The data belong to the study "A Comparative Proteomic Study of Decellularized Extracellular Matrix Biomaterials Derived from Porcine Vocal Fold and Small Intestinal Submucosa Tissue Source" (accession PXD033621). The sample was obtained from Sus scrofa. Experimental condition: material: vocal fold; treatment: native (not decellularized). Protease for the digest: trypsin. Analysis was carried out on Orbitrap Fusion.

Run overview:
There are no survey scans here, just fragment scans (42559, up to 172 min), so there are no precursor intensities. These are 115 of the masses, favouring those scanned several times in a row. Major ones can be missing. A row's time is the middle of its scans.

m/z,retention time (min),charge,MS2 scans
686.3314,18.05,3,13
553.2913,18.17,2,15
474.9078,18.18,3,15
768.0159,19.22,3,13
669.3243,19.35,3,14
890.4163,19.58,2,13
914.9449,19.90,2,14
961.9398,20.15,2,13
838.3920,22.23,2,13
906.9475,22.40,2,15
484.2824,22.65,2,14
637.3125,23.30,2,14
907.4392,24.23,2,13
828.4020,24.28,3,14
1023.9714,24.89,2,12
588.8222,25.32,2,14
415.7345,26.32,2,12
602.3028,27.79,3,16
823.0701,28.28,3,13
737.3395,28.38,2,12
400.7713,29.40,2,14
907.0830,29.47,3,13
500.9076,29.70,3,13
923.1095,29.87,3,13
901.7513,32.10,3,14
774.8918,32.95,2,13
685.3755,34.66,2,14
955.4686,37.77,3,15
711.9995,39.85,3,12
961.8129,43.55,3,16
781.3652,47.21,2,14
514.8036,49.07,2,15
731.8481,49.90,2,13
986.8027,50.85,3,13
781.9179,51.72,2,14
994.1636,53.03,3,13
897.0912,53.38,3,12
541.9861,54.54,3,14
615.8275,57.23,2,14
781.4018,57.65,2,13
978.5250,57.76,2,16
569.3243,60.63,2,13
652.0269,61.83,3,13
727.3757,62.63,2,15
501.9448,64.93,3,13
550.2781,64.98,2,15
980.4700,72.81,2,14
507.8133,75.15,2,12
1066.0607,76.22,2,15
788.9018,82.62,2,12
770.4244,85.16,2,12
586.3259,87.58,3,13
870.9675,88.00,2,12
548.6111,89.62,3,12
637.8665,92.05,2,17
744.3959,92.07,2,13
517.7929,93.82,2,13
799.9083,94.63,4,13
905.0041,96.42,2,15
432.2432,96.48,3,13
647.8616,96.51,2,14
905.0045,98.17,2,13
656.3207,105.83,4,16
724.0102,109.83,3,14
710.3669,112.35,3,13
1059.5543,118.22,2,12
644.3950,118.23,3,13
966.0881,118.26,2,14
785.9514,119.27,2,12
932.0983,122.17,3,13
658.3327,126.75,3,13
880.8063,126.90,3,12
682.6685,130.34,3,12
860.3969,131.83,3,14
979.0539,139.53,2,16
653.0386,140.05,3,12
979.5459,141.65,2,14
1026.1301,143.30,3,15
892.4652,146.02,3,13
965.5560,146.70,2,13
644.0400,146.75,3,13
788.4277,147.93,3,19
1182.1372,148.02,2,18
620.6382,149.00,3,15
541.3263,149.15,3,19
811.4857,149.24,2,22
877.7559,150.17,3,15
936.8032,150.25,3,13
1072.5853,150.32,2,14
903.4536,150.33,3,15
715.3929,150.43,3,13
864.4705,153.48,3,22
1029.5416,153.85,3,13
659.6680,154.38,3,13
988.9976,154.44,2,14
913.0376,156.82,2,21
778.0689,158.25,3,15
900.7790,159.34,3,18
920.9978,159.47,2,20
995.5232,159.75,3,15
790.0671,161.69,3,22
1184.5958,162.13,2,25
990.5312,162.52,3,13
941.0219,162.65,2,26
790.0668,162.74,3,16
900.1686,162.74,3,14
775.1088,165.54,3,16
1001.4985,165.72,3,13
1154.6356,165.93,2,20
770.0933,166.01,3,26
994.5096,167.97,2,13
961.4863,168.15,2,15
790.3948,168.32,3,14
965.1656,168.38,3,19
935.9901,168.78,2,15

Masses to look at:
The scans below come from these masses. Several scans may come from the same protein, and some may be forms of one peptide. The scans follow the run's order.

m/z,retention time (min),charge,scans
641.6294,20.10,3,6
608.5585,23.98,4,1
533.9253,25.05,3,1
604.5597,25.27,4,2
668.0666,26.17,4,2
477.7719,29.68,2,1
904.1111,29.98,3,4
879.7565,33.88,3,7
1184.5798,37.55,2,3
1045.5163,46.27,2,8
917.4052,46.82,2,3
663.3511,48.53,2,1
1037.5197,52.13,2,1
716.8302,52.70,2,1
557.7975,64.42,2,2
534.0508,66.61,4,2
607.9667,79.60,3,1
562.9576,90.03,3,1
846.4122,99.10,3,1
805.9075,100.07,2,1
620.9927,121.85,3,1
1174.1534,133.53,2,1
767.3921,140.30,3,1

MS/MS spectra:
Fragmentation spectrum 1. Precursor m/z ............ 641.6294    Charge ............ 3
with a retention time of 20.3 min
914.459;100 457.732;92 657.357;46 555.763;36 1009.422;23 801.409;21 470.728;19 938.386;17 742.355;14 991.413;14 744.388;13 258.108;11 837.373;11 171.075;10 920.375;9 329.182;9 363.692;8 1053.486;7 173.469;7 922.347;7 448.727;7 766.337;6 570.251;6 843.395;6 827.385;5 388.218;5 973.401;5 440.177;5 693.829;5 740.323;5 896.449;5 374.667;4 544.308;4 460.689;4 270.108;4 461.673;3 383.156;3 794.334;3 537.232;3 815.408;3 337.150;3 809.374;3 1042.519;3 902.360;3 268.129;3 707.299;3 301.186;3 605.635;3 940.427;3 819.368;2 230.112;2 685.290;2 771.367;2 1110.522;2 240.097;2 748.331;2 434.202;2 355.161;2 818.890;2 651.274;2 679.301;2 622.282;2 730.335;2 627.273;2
Annotated peaks: {"P[+15.9949]G internal": 171.075, "P[+15.9949]GS-H2O internal": 240.097, "P[+15.9949]GS internal": 258.108, "GPP[+15.9949] internal": 268.129, "b3": 270.108, "y3": 301.186, "y7++": 329.182, "a4": 355.161, "y8-H2O++": 363.692, "b4": 383.156, "y4": 388.218, "b5": 440.177, "y10-H2O++": 448.727, "y10++": 457.732, "b6": 537.232, "y6": 544.308, "y7": 657.357, "a8": 679.301, "y16++": 693.829, "b8": 707.299, "y17++": 742.355, "y8": 744.388, "a9": 766.337, "b9": 794.334, "y9": 801.409, "y19++": 827.385, "y10-H2O": 896.449, "y10": 914.459, "b11-H2O": 920.375, "b11": 938.386, "b12-H2O": 991.413, "b12": 1009.422, "y12": 1042.519}
Peptide call: DGPP[+15.9949]GPP[+15.9949]GSSGAP[+15.9949]GSP[+15.9949]GVSGPK [75%] or something unlisted [25%]

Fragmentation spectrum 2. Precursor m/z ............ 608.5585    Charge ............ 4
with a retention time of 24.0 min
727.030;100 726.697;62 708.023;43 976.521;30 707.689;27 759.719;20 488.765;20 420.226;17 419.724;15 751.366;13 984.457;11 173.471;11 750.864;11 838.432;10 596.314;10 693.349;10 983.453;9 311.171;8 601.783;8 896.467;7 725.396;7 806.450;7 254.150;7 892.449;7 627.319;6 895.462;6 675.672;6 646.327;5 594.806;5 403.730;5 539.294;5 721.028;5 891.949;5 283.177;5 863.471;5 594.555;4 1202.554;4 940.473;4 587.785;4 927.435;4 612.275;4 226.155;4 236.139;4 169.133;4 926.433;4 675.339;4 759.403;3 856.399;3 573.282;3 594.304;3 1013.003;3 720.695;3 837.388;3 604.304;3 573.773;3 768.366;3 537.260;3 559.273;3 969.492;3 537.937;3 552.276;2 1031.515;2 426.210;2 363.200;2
Annotated peaks: {"a3": 226.155, "b3-H2O": 236.139, "b3": 254.150, "a4": 283.177, "b4": 311.171, "y8++": 403.730, "y10++": 488.765, "y5": 539.294, "b7": 552.276, "y26++++": 594.304, "y26++++ M+1": 594.555, "y26++++ M+2": 594.806, "y6": 596.314, "precursor-NH3++++": 604.304, "y20+++": 627.319, "y21+++": 646.327, "y22+++": 675.339, "y22+++ M+1": 675.672, "y15++": 693.349, "y23+++": 707.689, "y23+++ M+1": 708.023, "b25+++": 720.695, "b25+++ M+1": 721.028, "y24+++": 726.697, "y24+++ M+1": 727.030, "y16++": 750.864, "y16++ M+1": 751.366, "y25+++": 759.719, "y8": 806.450, "y9": 863.471, "y19++": 891.949, "y19++ M+1": 892.449, "y20++": 940.473, "y10": 976.521}
Peptide call: GPVGPSGPPGKDGASGHP[+15.9949]GPIGPP[+15.9949]GPR [65%] or something unlisted [35%]

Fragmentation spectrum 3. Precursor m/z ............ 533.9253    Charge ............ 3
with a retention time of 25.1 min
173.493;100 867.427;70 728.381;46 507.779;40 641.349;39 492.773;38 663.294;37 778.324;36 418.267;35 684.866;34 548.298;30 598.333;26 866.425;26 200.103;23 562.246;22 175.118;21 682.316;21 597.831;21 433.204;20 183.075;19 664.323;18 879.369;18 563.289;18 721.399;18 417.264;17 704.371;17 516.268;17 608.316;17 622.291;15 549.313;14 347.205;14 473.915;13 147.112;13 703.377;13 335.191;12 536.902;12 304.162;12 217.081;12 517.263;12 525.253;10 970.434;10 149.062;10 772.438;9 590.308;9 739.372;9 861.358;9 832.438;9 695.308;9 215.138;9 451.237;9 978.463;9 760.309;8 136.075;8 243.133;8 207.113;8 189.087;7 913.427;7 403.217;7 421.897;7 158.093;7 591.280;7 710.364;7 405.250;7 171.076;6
Annotated peaks: {"y1-NH3": 158.093, "y1": 175.118, "y2": 304.162, "b8-NH3++": 403.217, "y3": 433.204, "y4": 562.246, "b6-H2O": 590.308, "b6": 608.316, "y5": 663.294, "b7-NH3": 704.371, "b7": 721.399, "y6-H2O": 760.309, "y6": 778.324, "y7-H2O": 861.358, "y7": 879.369}
Peptide call: QVHVSGITDTEEER [99%]

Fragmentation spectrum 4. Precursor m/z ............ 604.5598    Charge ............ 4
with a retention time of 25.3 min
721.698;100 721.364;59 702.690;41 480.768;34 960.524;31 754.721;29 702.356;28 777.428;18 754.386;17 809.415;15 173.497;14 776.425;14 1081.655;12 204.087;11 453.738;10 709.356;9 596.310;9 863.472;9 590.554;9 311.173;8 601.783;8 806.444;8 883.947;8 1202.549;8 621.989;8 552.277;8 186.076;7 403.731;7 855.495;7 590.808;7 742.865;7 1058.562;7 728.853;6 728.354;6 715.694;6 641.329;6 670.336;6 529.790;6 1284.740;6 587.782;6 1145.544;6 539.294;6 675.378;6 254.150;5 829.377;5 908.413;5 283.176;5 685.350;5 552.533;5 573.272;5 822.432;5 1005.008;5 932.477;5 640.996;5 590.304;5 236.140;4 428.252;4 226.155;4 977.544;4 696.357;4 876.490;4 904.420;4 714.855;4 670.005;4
Annotated peaks: {"a3": 226.155, "b3-H2O": 236.140, "b3": 254.150, "a4": 283.176, "b4": 311.173, "y8++": 403.731, "y10++": 480.768, "y5": 539.294, "b7": 552.277, "y26++++": 590.304, "y26++++ M+1": 590.554, "y26++++ M+2": 590.808, "y6": 596.310, "y20+++": 621.989, "y21+++": 640.996, "y21+++ M+1": 641.329, "y22+++": 670.005, "y22+++ M+1": 670.336, "y15++": 685.350, "b24+++": 696.357, "y23+++": 702.356, "y23+++ M+1": 702.690, "y24+++": 721.364, "y24+++ M+1": 721.698, "b17++": 728.354, "b17++ M+1": 728.853, "y16++": 742.865, "y25+++": 754.386, "y25+++ M+1": 754.721, "y8": 806.444, "y9": 863.472, "y19++": 883.947, "y20++": 932.477, "y10": 960.524}
Peptide call: GPVGPSGPPGKDGASGHPGPIGPP[+15.9949]GPR [65%] or something unlisted [35%]

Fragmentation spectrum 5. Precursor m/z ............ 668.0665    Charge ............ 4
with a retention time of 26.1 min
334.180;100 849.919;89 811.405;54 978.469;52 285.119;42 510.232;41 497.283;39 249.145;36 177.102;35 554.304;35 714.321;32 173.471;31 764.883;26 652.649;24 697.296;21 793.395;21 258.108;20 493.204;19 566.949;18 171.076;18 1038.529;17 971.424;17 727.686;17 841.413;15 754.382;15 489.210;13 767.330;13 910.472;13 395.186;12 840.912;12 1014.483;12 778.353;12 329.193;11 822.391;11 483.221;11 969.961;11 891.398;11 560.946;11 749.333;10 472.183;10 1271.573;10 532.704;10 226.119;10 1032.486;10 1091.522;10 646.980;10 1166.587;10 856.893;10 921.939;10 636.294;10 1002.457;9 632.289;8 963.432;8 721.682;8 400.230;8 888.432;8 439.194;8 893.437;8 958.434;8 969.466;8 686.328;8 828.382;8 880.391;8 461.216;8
Annotated peaks: {"P[+15.9949]G internal": 171.076, "a2": 177.102, "PGA internal": 226.119, "y5++": 249.145, "P[+15.9949]GS internal": 258.108, "P[+15.9949]GN internal": 285.119, "y3": 329.193, "y7++": 334.180, "y4": 400.230, "P[+15.9949]GNPG internal": 439.194, "a5": 461.216, "b5-NH3": 472.183, "PGAP[+15.9949]GS internal": 483.221, "b5": 489.210, "y5": 497.283, "P[+15.9949]GNPGA internal": 510.232, "y6": 554.304, "y19+++": 566.949, "y22+++": 652.649, "a8": 686.328, "b8-NH3": 697.296, "b8": 714.321, "y25+++": 727.686, "y8": 754.382, "y17++": 764.883, "y18++": 793.395, "y9": 811.405, "y28+++": 822.391, "y19-H2O++": 840.912, "y19-NH3++": 841.413, "y19++": 849.919, "b20++": 880.391, "y20++": 893.437, "y10": 910.472, "y21++": 921.939, "b22++": 958.434, "y22-H2O++": 969.466, "y22-NH3++": 969.961, "b11": 971.424, "y22++": 978.469, "y12": 1038.529, "y13": 1166.587}
Peptide call: GFP[+15.9949]GNPGAP[+15.9949]GSP[+15.9949]GPAGHQGAVGSP[+15.9949]GPAGPR [70%] or something unlisted [30%]

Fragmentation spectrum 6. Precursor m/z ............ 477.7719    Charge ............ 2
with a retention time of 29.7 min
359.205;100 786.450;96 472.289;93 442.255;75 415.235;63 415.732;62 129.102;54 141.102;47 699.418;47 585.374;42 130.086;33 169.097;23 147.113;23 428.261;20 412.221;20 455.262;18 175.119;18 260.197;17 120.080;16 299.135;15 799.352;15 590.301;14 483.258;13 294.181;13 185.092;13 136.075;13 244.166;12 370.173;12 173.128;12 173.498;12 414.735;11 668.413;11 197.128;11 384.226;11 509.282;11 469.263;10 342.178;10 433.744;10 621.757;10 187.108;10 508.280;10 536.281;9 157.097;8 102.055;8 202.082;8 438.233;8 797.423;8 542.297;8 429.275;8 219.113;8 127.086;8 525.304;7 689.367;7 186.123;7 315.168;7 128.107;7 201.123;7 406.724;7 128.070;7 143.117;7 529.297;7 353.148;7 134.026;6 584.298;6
Annotated peaks: {"a2": 141.102, "PS-CO internal": 157.097, "b2": 169.097, "y1": 175.119, "PS internal": 185.092, "SN internal": 202.082, "PSN internal": 299.135, "SNI internal": 315.168, "y3-NH3": 342.178, "b4-NH3": 353.148, "y3": 359.205, "b4": 370.173, "PSNI internal": 412.221, "y8-NH3++": 433.744, "y8++": 442.255, "y4-NH3": 455.262, "precursor-NH3++": 469.263, "y4": 472.289, "b5": 483.258, "PSNII internal": 525.304, "y5": 585.374, "y6": 699.418, "y7": 786.450}
Peptide call: APSNIIPSR [99%]

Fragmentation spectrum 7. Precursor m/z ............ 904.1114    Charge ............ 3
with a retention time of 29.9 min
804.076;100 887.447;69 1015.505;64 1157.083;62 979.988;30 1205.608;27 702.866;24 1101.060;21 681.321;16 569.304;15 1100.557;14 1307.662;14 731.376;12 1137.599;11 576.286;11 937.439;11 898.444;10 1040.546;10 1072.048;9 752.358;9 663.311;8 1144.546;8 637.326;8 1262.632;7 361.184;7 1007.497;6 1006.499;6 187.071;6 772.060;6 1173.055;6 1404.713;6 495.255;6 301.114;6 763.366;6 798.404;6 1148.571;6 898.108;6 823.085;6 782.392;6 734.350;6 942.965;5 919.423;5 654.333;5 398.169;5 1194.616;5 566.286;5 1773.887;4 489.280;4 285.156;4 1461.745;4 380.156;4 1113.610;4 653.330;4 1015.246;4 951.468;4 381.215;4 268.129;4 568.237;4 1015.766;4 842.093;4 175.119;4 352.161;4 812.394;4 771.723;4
Annotated peaks: {"y1": 175.119, "b2": 187.071, "GPP[+15.9949] internal": 268.129, "QGV internal": 285.156, "b4": 301.114, "y3": 361.184, "b5-H2O": 380.156, "PP[+15.9949]GI internal": 381.215, "b5": 398.169, "y4": 489.280, "b7": 568.237, "y11++": 569.304, "a8": 653.330, "y13++": 654.333, "b8-H2O": 663.311, "b8": 681.321, "y14++": 702.866, "y15++": 731.376, "b9-H2O": 734.350, "b9": 752.358, "y27+++": 823.085, "y28+++": 842.093, "y19++": 887.447, "precursor-H2O+++": 898.108, "precursor-NH3+++": 898.444, "b11-H2O": 919.423, "b11": 937.439, "y20-NH3++": 942.965, "y20++": 951.468, "y21++": 979.988, "y22-H2O++": 1006.499, "y22++": 1015.505, "y10": 1040.546, "y23++": 1072.048, "y24++": 1100.557, "y24++ M+1": 1101.060, "y11": 1137.599, "y25-NH3++": 1148.571, "y25++": 1157.083, "y12": 1194.616, "y26++": 1205.608, "y28++": 1262.632, "y13": 1307.662, "y14": 1404.713, "y15": 1461.745, "y19": 1773.887}
Peptide call: GEGGPP[+15.9949]GIAGQPGGTGPP[+15.9949]GPP[+15.9949]GPQGVKGER [70%] or something unlisted [30%]

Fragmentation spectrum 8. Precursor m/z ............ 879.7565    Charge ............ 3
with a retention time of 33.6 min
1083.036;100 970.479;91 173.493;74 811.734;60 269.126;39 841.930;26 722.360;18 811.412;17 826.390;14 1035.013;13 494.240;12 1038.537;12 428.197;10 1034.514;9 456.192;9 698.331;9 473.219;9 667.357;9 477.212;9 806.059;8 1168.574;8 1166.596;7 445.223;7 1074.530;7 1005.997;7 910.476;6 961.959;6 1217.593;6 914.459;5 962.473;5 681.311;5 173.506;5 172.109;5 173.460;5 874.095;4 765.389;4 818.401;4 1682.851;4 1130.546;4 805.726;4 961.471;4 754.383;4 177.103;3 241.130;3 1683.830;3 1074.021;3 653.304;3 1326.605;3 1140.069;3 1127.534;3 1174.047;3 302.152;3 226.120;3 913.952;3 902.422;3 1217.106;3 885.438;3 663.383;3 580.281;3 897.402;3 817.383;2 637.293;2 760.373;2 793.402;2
Annotated peaks: {"a2": 177.103, "PGA internal": 226.120, "PGN internal": 269.126, "b3": 302.152, "a5": 445.223, "b5-NH3": 456.192, "b5": 473.219, "PGNPGA internal": 494.240, "y7": 667.357, "b8-NH3": 681.311, "b8": 698.331, "y8": 754.383, "y18++": 793.402, "y9": 811.412, "y28+++": 811.734, "y19++": 841.930, "precursor-NH3+++": 874.095, "y20++": 885.438, "y10": 910.476, "y21++": 913.952, "y21++ M+1": 914.459, "y22-H2O++": 961.471, "y22-NH3++": 961.959, "y22++": 970.479, "y23++": 1005.997, "y24++": 1034.514, "y24++ M+1": 1035.013, "y12": 1038.537, "y25-H2O++": 1074.021, "y25-NH3++": 1074.530, "y25++": 1083.036, "y26++": 1140.069, "y13": 1166.596, "y27++": 1168.574, "y28++": 1217.106, "y19": 1682.851}
Peptide call: GFPGNPGAP[+15.9949]GSPGPAGHQGAVGSP[+15.9949]GPAGPR [65%] or something unlisted [35%]

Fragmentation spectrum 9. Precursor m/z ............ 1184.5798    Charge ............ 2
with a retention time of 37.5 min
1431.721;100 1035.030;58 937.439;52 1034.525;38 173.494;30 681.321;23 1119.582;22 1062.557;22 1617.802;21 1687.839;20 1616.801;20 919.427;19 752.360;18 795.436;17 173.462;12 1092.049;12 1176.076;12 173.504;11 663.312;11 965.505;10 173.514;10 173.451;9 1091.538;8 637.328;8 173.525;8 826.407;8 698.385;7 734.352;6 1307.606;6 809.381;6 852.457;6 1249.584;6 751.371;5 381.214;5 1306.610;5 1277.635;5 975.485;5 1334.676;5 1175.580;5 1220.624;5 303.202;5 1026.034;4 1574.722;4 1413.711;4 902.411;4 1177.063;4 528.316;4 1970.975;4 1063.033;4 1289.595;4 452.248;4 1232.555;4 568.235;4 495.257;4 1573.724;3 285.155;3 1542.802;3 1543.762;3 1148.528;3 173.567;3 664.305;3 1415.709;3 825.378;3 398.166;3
Annotated peaks: {"QGV internal": 285.155, "y3": 303.202, "PP[+15.9949]GI internal": 381.214, "b5": 398.166, "PP[+15.9949]GIA internal": 452.248, "y5": 528.316, "b7": 568.235, "b8-H2O": 663.312, "b8": 681.321, "y7": 698.385, "b9-H2O": 734.352, "b9": 752.360, "y8": 795.436, "b10": 809.381, "y9": 852.457, "b11-H2O": 919.427, "b11": 937.439, "y10": 965.505, "y23++": 1034.525, "y23++ M+1": 1035.030, "y11": 1062.557, "y24++": 1063.033, "y25++": 1091.538, "y25++ M+1": 1092.049, "y12": 1119.582, "b14": 1148.528, "precursor-H2O++": 1175.580, "precursor-NH3++": 1176.076, "y13": 1220.624, "b15-NH3": 1232.555, "b15": 1249.584, "y14": 1277.635, "b16-NH3": 1289.595, "b16": 1306.610, "b16 M+1": 1307.606, "y15": 1334.676, "y16-H2O": 1413.711, "y16": 1431.721, "b19": 1573.724, "b19 M+1": 1574.722, "y18": 1616.801, "y18 M+1": 1617.802, "y19": 1687.839, "y22": 1970.975}
Peptide call: GEGGPP[+15.9949]GIAGQPGGTGPP[+15.9949]GPP[+15.9949]GPQGVK [70%] or something unlisted [30%]

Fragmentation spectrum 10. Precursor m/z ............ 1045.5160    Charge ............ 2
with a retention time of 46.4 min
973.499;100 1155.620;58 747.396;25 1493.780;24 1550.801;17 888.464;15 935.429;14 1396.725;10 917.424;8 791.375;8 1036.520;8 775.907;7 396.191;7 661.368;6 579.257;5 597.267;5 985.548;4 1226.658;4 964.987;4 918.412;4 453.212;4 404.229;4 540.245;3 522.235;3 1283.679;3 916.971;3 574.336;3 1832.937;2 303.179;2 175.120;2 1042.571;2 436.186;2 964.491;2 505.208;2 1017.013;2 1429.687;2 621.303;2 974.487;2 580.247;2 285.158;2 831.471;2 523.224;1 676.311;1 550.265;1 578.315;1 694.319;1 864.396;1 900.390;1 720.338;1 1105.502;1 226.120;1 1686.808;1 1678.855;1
Annotated peaks: {"y1": 175.120, "PQ internal": 226.120, "y3": 303.179, "P[+15.9949]GPQ internal": 396.191, "y4": 404.229, "P[+15.9949]GPQG internal": 453.212, "b6-H2O": 522.235, "b6-NH3": 523.224, "b6": 540.245, "P[+15.9949]GPQGP internal": 550.265, "y6": 574.336, "y13++": 578.315, "b7-H2O": 579.257, "b7-NH3": 580.247, "b7": 597.267, "y7": 661.368, "b8-H2O": 676.311, "b8": 694.319, "y17++": 747.396, "y18++": 775.907, "y9": 831.471, "b10": 864.396, "y20++": 888.464, "y21++": 916.971, "b11-H2O": 917.424, "b11": 935.429, "y22-H2O++": 964.491, "y22-NH3++": 964.987, "y22++": 973.499, "y11": 985.548, "y23++": 1017.013, "precursor-H2O++": 1036.520, "y12": 1042.571, "b13": 1105.502, "y13": 1155.620, "y14": 1226.658, "y15": 1283.679, "y16": 1396.725, "b17": 1429.687, "y17": 1493.780, "y18": 1550.801, "y19": 1678.855, "b20": 1686.808, "y21": 1832.937}
Peptide call: GSP[+15.9949]GPQGPP[+15.9949]GAP[+15.9949]GPGGISGITGAR [75%] or something unlisted [25%]

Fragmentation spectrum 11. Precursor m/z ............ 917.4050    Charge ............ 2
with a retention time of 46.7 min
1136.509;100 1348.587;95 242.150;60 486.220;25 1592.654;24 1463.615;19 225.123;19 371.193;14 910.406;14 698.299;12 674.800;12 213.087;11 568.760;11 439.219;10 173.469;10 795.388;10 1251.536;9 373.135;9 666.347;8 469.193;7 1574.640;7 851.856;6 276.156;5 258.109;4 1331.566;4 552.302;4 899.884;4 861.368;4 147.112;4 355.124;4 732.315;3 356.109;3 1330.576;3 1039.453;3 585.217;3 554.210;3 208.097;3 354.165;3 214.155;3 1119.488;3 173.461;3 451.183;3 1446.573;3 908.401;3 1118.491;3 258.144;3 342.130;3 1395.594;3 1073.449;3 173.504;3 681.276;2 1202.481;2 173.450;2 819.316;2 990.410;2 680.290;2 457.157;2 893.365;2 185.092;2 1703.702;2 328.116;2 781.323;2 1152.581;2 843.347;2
Annotated peaks: {"y1": 147.112, "DP-CO internal": 185.092, "DP internal": 213.087, "a2": 214.155, "b2-NH3": 225.123, "b2": 242.150, "QE internal": 258.109, "y2-H2O": 258.144, "y2": 276.156, "DPD internal": 328.116, "EDP internal": 342.130, "b3-NH3": 354.165, "QED-H2O internal": 355.124, "b3": 371.193, "QED internal": 373.135, "y3": 439.219, "EDPD internal": 457.157, "b4-NH3": 469.193, "b4": 486.220, "y4": 552.302, "PDPED internal": 554.210, "y9++": 568.760, "PEDEN internal": 585.217, "y5": 666.347, "y11++": 674.800, "b6-H2O": 680.290, "b6-NH3": 681.276, "b6": 698.299, "y12++": 732.315, "y6": 795.388, "y14-H2O++": 851.856, "precursor-H2O++": 908.401, "y7": 910.406, "y8": 1039.453, "y9-H2O": 1118.491, "y9-NH3": 1119.488, "y9": 1136.509, "y10": 1251.536, "y11-H2O": 1330.576, "y11-NH3": 1331.566, "y11": 1348.587, "b12": 1395.594, "y12-NH3": 1446.573, "y12": 1463.615, "y13-H2O": 1574.640, "y13": 1592.654, "y14-NH3": 1703.702}
Peptide call: LQEDPDPEDENLYEK [99%]

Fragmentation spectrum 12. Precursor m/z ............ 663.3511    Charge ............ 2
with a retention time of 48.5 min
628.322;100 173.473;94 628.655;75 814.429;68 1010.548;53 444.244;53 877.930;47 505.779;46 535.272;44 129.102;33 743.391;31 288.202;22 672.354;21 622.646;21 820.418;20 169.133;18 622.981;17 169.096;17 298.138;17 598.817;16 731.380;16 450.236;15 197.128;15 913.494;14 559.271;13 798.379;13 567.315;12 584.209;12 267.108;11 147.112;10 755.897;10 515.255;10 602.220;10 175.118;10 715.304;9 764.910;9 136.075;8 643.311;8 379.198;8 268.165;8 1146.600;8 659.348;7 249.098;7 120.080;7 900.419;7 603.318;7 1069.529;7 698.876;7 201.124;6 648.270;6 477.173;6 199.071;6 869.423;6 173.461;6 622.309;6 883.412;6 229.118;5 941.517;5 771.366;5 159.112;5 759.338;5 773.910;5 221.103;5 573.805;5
Annotated peaks: {"y1-H2O": 129.102, "y1": 147.112, "a2": 159.112, "b2-H2O": 169.096, "PVA internal": 268.165, "b3-H2O": 298.138, "y4": 444.244, "y10++": 505.779, "y5": 559.271, "PVAALD internal": 567.315, "y6": 672.354, "y7": 743.391, "y8": 814.429, "y9": 913.494, "y10": 1010.548}
Peptide call: VSEPVAALDPAEK [99%]

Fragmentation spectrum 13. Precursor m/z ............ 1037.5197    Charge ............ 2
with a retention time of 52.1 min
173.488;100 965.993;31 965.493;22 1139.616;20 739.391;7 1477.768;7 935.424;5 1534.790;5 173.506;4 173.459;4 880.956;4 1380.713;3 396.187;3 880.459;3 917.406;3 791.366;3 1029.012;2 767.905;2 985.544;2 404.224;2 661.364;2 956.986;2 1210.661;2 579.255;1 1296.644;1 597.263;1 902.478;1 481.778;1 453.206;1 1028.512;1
Annotated peaks: {"P[+15.9949]GPQ internal": 396.187, "y4": 404.224, "P[+15.9949]GPQG internal": 453.206, "b7-H2O": 579.255, "b7": 597.263, "y7": 661.364, "y17++": 739.391, "y18++": 767.905, "y20++": 880.459, "y20++ M+1": 880.956, "b11-H2O": 917.406, "b11": 935.424, "y22-NH3++": 956.986, "y22++": 965.493, "y22++ M+1": 965.993, "y11": 985.544, "precursor-H2O++": 1028.512, "precursor-NH3++": 1029.012, "y13": 1139.616, "y14": 1210.661, "y16": 1380.713, "y17": 1477.768, "y18": 1534.790}
Peptide call: GSP[+15.9949]GPQGPP[+15.9949]GAPGPGGISGITGAR [40%] or something unlisted [60%]

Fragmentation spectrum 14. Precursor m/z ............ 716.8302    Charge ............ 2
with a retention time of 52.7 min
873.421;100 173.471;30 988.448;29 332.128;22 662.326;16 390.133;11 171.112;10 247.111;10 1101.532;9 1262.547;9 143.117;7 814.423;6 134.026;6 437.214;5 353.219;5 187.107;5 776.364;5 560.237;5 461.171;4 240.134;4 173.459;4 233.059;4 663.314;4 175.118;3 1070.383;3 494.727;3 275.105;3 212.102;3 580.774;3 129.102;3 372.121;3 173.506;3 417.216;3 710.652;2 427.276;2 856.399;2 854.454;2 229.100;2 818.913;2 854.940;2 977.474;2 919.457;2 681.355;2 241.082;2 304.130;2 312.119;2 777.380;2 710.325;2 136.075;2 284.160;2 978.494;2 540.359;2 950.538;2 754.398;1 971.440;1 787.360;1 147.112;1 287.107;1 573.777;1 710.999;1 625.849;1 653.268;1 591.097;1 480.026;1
Annotated peaks: {"a2": 143.117, "b2": 171.112, "y1": 175.118, "PN internal": 212.102, "AC[+58.0055] internal": 233.059, "C[+58.0055]I-CO internal": 247.111, "C[+58.0055]I internal": 275.105, "a3": 304.130, "b3": 332.128, "C[+58.0055]ID internal": 390.133, "y7++": 437.214, "AC[+58.0055]ID internal": 461.171, "y8++": 494.727, "b5": 560.237, "y5": 662.326, "y6": 776.364, "y7-NH3": 856.399, "y7": 873.421, "y8": 988.448, "y9": 1101.532, "y10": 1262.547}
Peptide call: VAC[+58.0055]IDPNPNFER [99%]

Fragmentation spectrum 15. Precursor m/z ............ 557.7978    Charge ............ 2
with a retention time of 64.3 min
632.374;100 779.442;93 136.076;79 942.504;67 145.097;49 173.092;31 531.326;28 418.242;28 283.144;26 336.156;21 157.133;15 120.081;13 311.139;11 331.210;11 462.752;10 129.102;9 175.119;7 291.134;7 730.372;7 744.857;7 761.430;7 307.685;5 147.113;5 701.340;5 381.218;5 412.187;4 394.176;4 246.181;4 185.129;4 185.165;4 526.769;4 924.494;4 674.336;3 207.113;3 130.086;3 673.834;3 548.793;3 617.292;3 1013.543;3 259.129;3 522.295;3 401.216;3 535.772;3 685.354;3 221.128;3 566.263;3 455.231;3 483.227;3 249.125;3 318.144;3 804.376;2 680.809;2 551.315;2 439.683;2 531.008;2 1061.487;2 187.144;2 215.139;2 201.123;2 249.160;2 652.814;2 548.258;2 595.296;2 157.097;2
Annotated peaks: {"immonium F": 120.081, "GV-CO internal": 129.102, "immonium Y": 136.076, "a2": 145.097, "GV internal": 157.097, "b2": 173.092, "y1": 175.119, "TI-CO internal": 187.144, "IS internal": 201.123, "TI internal": 215.139, "FT-CO internal": 221.128, "FT internal": 249.125, "YF-CO internal": 283.144, "y6-H2O++": 307.685, "YF internal": 311.139, "b3-H2O": 318.144, "y3": 331.210, "b3": 336.156, "y7-H2O++": 381.218, "YFT-H2O internal": 394.176, "y4-NH3": 401.216, "YFT internal": 412.187, "y4": 418.242, "a4": 455.231, "y8-H2O++": 462.752, "b4": 483.227, "y5": 531.326, "precursor-H2O++": 548.793, "b5-H2O": 566.263, "y6": 632.374, "y7-H2O": 761.430, "y7": 779.442, "y8-H2O": 924.494, "y8": 942.504, "y9": 1013.543}
Peptide call: TAYFTISGVR [99%]

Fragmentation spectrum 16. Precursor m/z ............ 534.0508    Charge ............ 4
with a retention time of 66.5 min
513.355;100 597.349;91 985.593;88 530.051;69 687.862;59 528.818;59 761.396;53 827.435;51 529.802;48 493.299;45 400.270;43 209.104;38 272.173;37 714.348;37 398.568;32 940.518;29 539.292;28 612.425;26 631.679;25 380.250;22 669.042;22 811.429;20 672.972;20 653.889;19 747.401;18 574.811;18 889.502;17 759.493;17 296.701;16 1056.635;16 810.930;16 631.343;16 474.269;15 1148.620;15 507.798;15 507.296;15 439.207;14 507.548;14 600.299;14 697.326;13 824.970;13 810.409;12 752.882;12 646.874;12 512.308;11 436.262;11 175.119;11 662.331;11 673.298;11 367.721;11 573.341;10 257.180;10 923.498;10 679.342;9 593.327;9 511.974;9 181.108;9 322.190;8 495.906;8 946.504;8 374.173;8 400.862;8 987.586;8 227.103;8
Annotated peaks: {"y1": 175.119, "HA-CO internal": 181.108, "HA internal": 209.104, "PE internal": 227.103, "y4++": 257.180, "y2": 272.173, "LHA internal": 322.190, "PEF internal": 374.173, "y6++": 380.250, "y10+++": 398.568, "y3": 400.270, "y11+++": 436.262, "y8++": 493.299, "y13+++": 511.974, "y13+++ M+1": 512.308, "y4": 513.355, "y9++": 528.818, "precursor-NH3++++": 529.802, "precursor-NH3++++ M+1": 530.051, "b9++": 539.292, "b10++": 574.811, "y15+++": 593.327, "y10++": 597.349, "b5": 600.299, "y5": 612.425, "y16+++": 631.343, "y16+++ M+1": 631.679, "y11++": 653.889, "y17+++": 669.042, "b12-NH3++": 679.342, "b12++": 687.862, "b6-NH3": 697.326, "b6": 714.348, "b13-NH3++": 752.882, "y6": 759.493, "b13++": 761.396, "b7-NH3": 810.409, "b14++": 810.930, "b14++ M+1": 811.429, "y14++": 824.970, "b7": 827.435, "b8-NH3": 923.498, "b8": 940.518, "y16++": 946.504, "y8": 985.593, "y9": 1056.635, "b10": 1148.620}
Peptide call: KLNEDNLLHAPEFVIKPR [99%]

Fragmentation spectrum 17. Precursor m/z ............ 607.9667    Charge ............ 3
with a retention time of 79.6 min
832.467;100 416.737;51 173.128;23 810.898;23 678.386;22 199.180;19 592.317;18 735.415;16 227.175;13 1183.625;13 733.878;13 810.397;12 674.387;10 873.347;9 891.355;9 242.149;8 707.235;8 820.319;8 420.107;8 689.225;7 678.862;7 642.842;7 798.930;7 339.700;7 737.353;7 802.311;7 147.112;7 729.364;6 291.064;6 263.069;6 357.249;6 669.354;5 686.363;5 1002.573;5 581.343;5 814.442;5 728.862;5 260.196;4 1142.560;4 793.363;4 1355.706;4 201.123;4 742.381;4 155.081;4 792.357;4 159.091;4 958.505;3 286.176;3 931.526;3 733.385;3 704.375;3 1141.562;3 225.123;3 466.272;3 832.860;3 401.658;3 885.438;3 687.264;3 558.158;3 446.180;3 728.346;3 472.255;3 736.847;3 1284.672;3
Annotated peaks: {"y1": 147.112, "PG internal": 155.081, "immonium W": 159.091, "SL-CO internal": 173.128, "SL internal": 201.123, "y2": 260.196, "a2": 263.069, "TIA internal": 286.176, "b2": 291.064, "y6++": 339.700, "y8++": 416.737, "b3": 420.107, "y9++": 466.272, "WTIA internal": 472.255, "y5": 581.343, "b5-H2O": 689.225, "b5": 707.235, "y7": 735.415, "b6-H2O": 802.311, "b6": 820.319, "y8": 832.467, "b7-H2O": 873.347, "b7": 891.355, "y10": 1002.573}
Peptide call: C[+58.0055]EEWTIAVPGPPHSLK [99%]

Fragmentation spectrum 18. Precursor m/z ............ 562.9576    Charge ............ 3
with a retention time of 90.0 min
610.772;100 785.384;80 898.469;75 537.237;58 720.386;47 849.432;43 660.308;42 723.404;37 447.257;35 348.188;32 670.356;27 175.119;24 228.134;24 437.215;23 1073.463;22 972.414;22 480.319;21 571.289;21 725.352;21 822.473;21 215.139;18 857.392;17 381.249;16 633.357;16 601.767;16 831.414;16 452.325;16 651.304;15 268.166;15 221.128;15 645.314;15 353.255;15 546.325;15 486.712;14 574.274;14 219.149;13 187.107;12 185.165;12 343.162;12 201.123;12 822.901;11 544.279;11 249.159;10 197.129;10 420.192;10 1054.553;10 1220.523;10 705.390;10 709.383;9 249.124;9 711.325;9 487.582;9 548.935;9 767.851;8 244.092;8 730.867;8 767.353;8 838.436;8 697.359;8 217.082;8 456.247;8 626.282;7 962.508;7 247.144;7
Annotated peaks: {"y2-NH3": 187.107, "a2": 215.139, "y4": 348.188, "y5": 447.257, "b5-H2O": 544.279, "y6": 546.325, "y7": 633.357, "a6": 697.359, "y8": 720.386, "b6": 725.352, "y9-H2O": 831.414, "b7": 838.436, "y9": 849.432, "y10": 962.508}
Peptide call: ELVGYYIESSVVGSGK [90%]

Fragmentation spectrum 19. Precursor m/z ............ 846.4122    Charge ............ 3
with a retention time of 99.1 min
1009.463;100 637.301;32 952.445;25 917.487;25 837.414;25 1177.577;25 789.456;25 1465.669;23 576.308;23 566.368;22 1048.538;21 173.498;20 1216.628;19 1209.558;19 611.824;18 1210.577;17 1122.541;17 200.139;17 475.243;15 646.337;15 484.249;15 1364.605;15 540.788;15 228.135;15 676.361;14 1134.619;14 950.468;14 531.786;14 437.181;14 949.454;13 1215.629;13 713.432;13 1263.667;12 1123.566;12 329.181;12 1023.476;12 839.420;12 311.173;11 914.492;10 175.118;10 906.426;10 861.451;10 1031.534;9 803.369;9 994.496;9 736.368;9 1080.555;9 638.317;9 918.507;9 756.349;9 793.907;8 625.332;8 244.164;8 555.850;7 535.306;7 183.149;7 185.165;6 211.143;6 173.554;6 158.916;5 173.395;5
Annotated peaks: {"y1": 175.118, "ASLG internal": 329.181, "y3": 437.181, "y5": 637.301, "y6": 736.368, "y7": 837.414, "y8": 952.445, "y9": 1009.463, "y10": 1122.541, "y11": 1209.558}
Peptide call: [+42.0106]-AIQM[+15.9949]TQSPASLAASLGDTVSITC[+58.0055]R [90%]

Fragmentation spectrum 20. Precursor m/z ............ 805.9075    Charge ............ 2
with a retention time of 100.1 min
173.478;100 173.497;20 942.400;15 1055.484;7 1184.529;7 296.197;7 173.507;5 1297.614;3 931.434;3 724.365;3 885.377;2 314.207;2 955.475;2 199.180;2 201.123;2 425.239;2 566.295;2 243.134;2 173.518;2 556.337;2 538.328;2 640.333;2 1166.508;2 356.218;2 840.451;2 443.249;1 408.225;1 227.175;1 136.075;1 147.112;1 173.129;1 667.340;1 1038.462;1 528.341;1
Annotated peaks: {"y1": 147.112, "a2": 173.129, "b2": 201.123, "b3-H2O": 296.197, "b3": 314.207, "LLE internal": 356.218, "y3": 408.225, "SLLE internal": 443.249, "a5": 528.341, "b5-H2O": 538.328, "b5": 556.337, "y5": 566.295, "y6": 667.340, "y7": 724.365, "y8": 885.377, "y9": 942.400, "y10-NH3": 1038.462, "y10": 1055.484, "y11-H2O": 1166.508, "y11": 1184.529, "y12": 1297.614}
Peptide call: LSLLELGC[+58.0055]GTGTNFK [99%]

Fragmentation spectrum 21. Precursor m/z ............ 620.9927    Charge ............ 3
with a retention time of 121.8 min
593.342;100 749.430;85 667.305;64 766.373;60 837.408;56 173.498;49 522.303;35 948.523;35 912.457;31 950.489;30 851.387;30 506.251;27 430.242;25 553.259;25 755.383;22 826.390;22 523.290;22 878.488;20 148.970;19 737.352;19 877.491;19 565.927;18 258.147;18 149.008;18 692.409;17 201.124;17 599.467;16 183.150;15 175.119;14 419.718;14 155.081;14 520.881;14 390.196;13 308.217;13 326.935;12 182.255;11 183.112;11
Annotated peaks: {"y1": 175.119, "VAS internal": 258.147, "y8-H2O++": 430.242, "y4": 522.303, "y5": 593.342, "y6": 692.409, "y7": 749.430, "y8": 877.491, "y8 M+1": 878.488, "y9": 948.523}
Peptide call: GTPLVC[+58.0055]NGLAQGVASFLR [90%]

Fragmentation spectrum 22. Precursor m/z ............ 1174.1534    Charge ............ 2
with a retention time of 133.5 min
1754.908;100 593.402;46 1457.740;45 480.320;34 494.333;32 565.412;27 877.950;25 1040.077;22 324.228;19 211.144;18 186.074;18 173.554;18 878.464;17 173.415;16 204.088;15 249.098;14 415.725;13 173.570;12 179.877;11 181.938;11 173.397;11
Annotated peaks: {"PL internal": 211.144, "PLL internal": 324.228, "b5": 480.320, "a6": 565.412, "b6": 593.402, "y18++": 877.950, "y15": 1457.740, "y18": 1754.908}
Peptide call: LGVPLLPLSPEVYLGAAEAPGAGR [60%] or something unlisted [40%]

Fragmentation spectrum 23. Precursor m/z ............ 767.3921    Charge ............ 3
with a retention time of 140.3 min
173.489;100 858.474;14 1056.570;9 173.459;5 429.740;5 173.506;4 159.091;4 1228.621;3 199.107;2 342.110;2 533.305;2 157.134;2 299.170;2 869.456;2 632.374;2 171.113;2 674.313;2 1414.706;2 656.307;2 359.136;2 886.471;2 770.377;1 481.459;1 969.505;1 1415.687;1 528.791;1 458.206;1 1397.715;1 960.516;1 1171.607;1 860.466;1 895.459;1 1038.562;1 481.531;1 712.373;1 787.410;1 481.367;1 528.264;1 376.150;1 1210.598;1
Annotated peaks: {"a2": 157.134, "immonium W": 159.091, "b3": 299.170, "WGD internal": 359.136, "y7++": 429.740, "VWGD internal": 458.206, "y9++": 528.791, "y4": 533.305, "y5": 632.374, "b6-H2O": 656.307, "b6": 674.313, "b7-NH3": 770.377, "b7": 787.410, "y7": 858.474, "b8-NH3": 869.456, "b8": 886.471, "y9-H2O": 1038.562, "y9": 1056.570, "y10": 1171.607, "y11-H2O": 1210.598, "y11": 1228.621, "y12": 1414.706}
Peptide call: ALNLTC[+58.0055]IVWGDPTPEVSWLK [99%]

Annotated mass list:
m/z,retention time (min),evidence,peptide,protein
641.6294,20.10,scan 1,DGPP[+15.9949]GPP[+15.9949]GSSGAP[+15.9949]GSP[+15.9949]GVSGPK (uncertain),"COL3A1, if the peptide is right"
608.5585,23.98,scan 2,GPVGPSGPPGKDGASGHP[+15.9949]GPIGPP[+15.9949]GPR (uncertain),"COL3A1, if the peptide is right"
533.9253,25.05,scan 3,QVHVSGITDTEEER,MYOM1
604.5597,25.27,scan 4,GPVGPSGPPGKDGASGHPGPIGPP[+15.9949]GPR (uncertain),"COL3A1, if the peptide is right"
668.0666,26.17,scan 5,GFP[+15.9949]GNPGAP[+15.9949]GSP[+15.9949]GPAGHQGAVGSP[+15.9949]GPAGPR (uncertain),"COL3A1, if the peptide is right"
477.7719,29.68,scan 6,APSNIIPSR,MYOM1
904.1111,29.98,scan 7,GEGGPP[+15.9949]GIAGQPGGTGPP[+15.9949]GPP[+15.9949]GPQGVKGER (uncertain),"COL3A1, if the peptide is right"
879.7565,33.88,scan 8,GFPGNPGAP[+15.9949]GSPGPAGHQGAVGSP[+15.9949]GPAGPR (uncertain),"COL3A1, if the peptide is right"
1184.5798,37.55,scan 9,GEGGPP[+15.9949]GIAGQPGGTGPP[+15.9949]GPP[+15.9949]GPQGVK (uncertain),"COL3A1, if the peptide is right"
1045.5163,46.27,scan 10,GSP[+15.9949]GPQGPP[+15.9949]GAP[+15.9949]GPGGISGITGAR (uncertain),"COL3A1, if the peptide is right"
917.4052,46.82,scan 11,LQEDPDPEDENLYEK,NDUFB11
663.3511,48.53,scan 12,VSEPVAALDPAEK,MYOM1
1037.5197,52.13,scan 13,GSP[+15.9949]GPQGPP[+15.9949]GAPGPGGISGITGAR (only a guess),"COL3A1, if the peptide is right"
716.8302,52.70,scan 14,VAC[+58.0055]IDPNPNFER,Methyltransferase type 11 domain-containing protein (A0A8D1R9W9)
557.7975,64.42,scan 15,TAYFTISGVR,MYOM1
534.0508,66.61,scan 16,KLNEDNLLHAPEFVIKPR,MYOM1
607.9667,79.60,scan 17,C[+58.0055]EEWTIAVPGPPHSLK,MYOM1
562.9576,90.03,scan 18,ELVGYYIESSVVGSGK,MYOM1
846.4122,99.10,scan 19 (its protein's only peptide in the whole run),[+42.0106]-AIQM[+15.9949]TQSPASLAASLGDTVSITC[+58.0055]R,Ig-like domain-containing protein (A0A4X1SRA0) (rests on one peptide)
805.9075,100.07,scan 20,LSLLELGC[+58.0055]GTGTNFK,Methyltransferase type 11 domain-containing protein (A0A8D1R9W9)
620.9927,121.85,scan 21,GTPLVC[+58.0055]NGLAQGVASFLR,AZU1
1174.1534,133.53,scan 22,LGVPLLPLSPEVYLGAAEAPGAGR (uncertain),"ACSF3, if the peptide is right"
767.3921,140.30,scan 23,ALNLTC[+58.0055]IVWGDPTPEVSWLK,MYOM1

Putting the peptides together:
- Scans 3, 6, 12, 15, 16, 17, 18 and 23: 8 peptides of Myomesin-1 (MYOM1, A0A480KXA1). These scans cover residues 149-162, 235-252, 566-578, 709-717, 735-750, 999-1014, 1557-1576 and 1596-1605 of its 1656 residues.
- Scans 14 and 20: 2 peptides of Methyltransferase type 11 domain-containing protein (A0A8D1R9W9). These scans cover residues 72-86 and 94-105 of its 244 residues.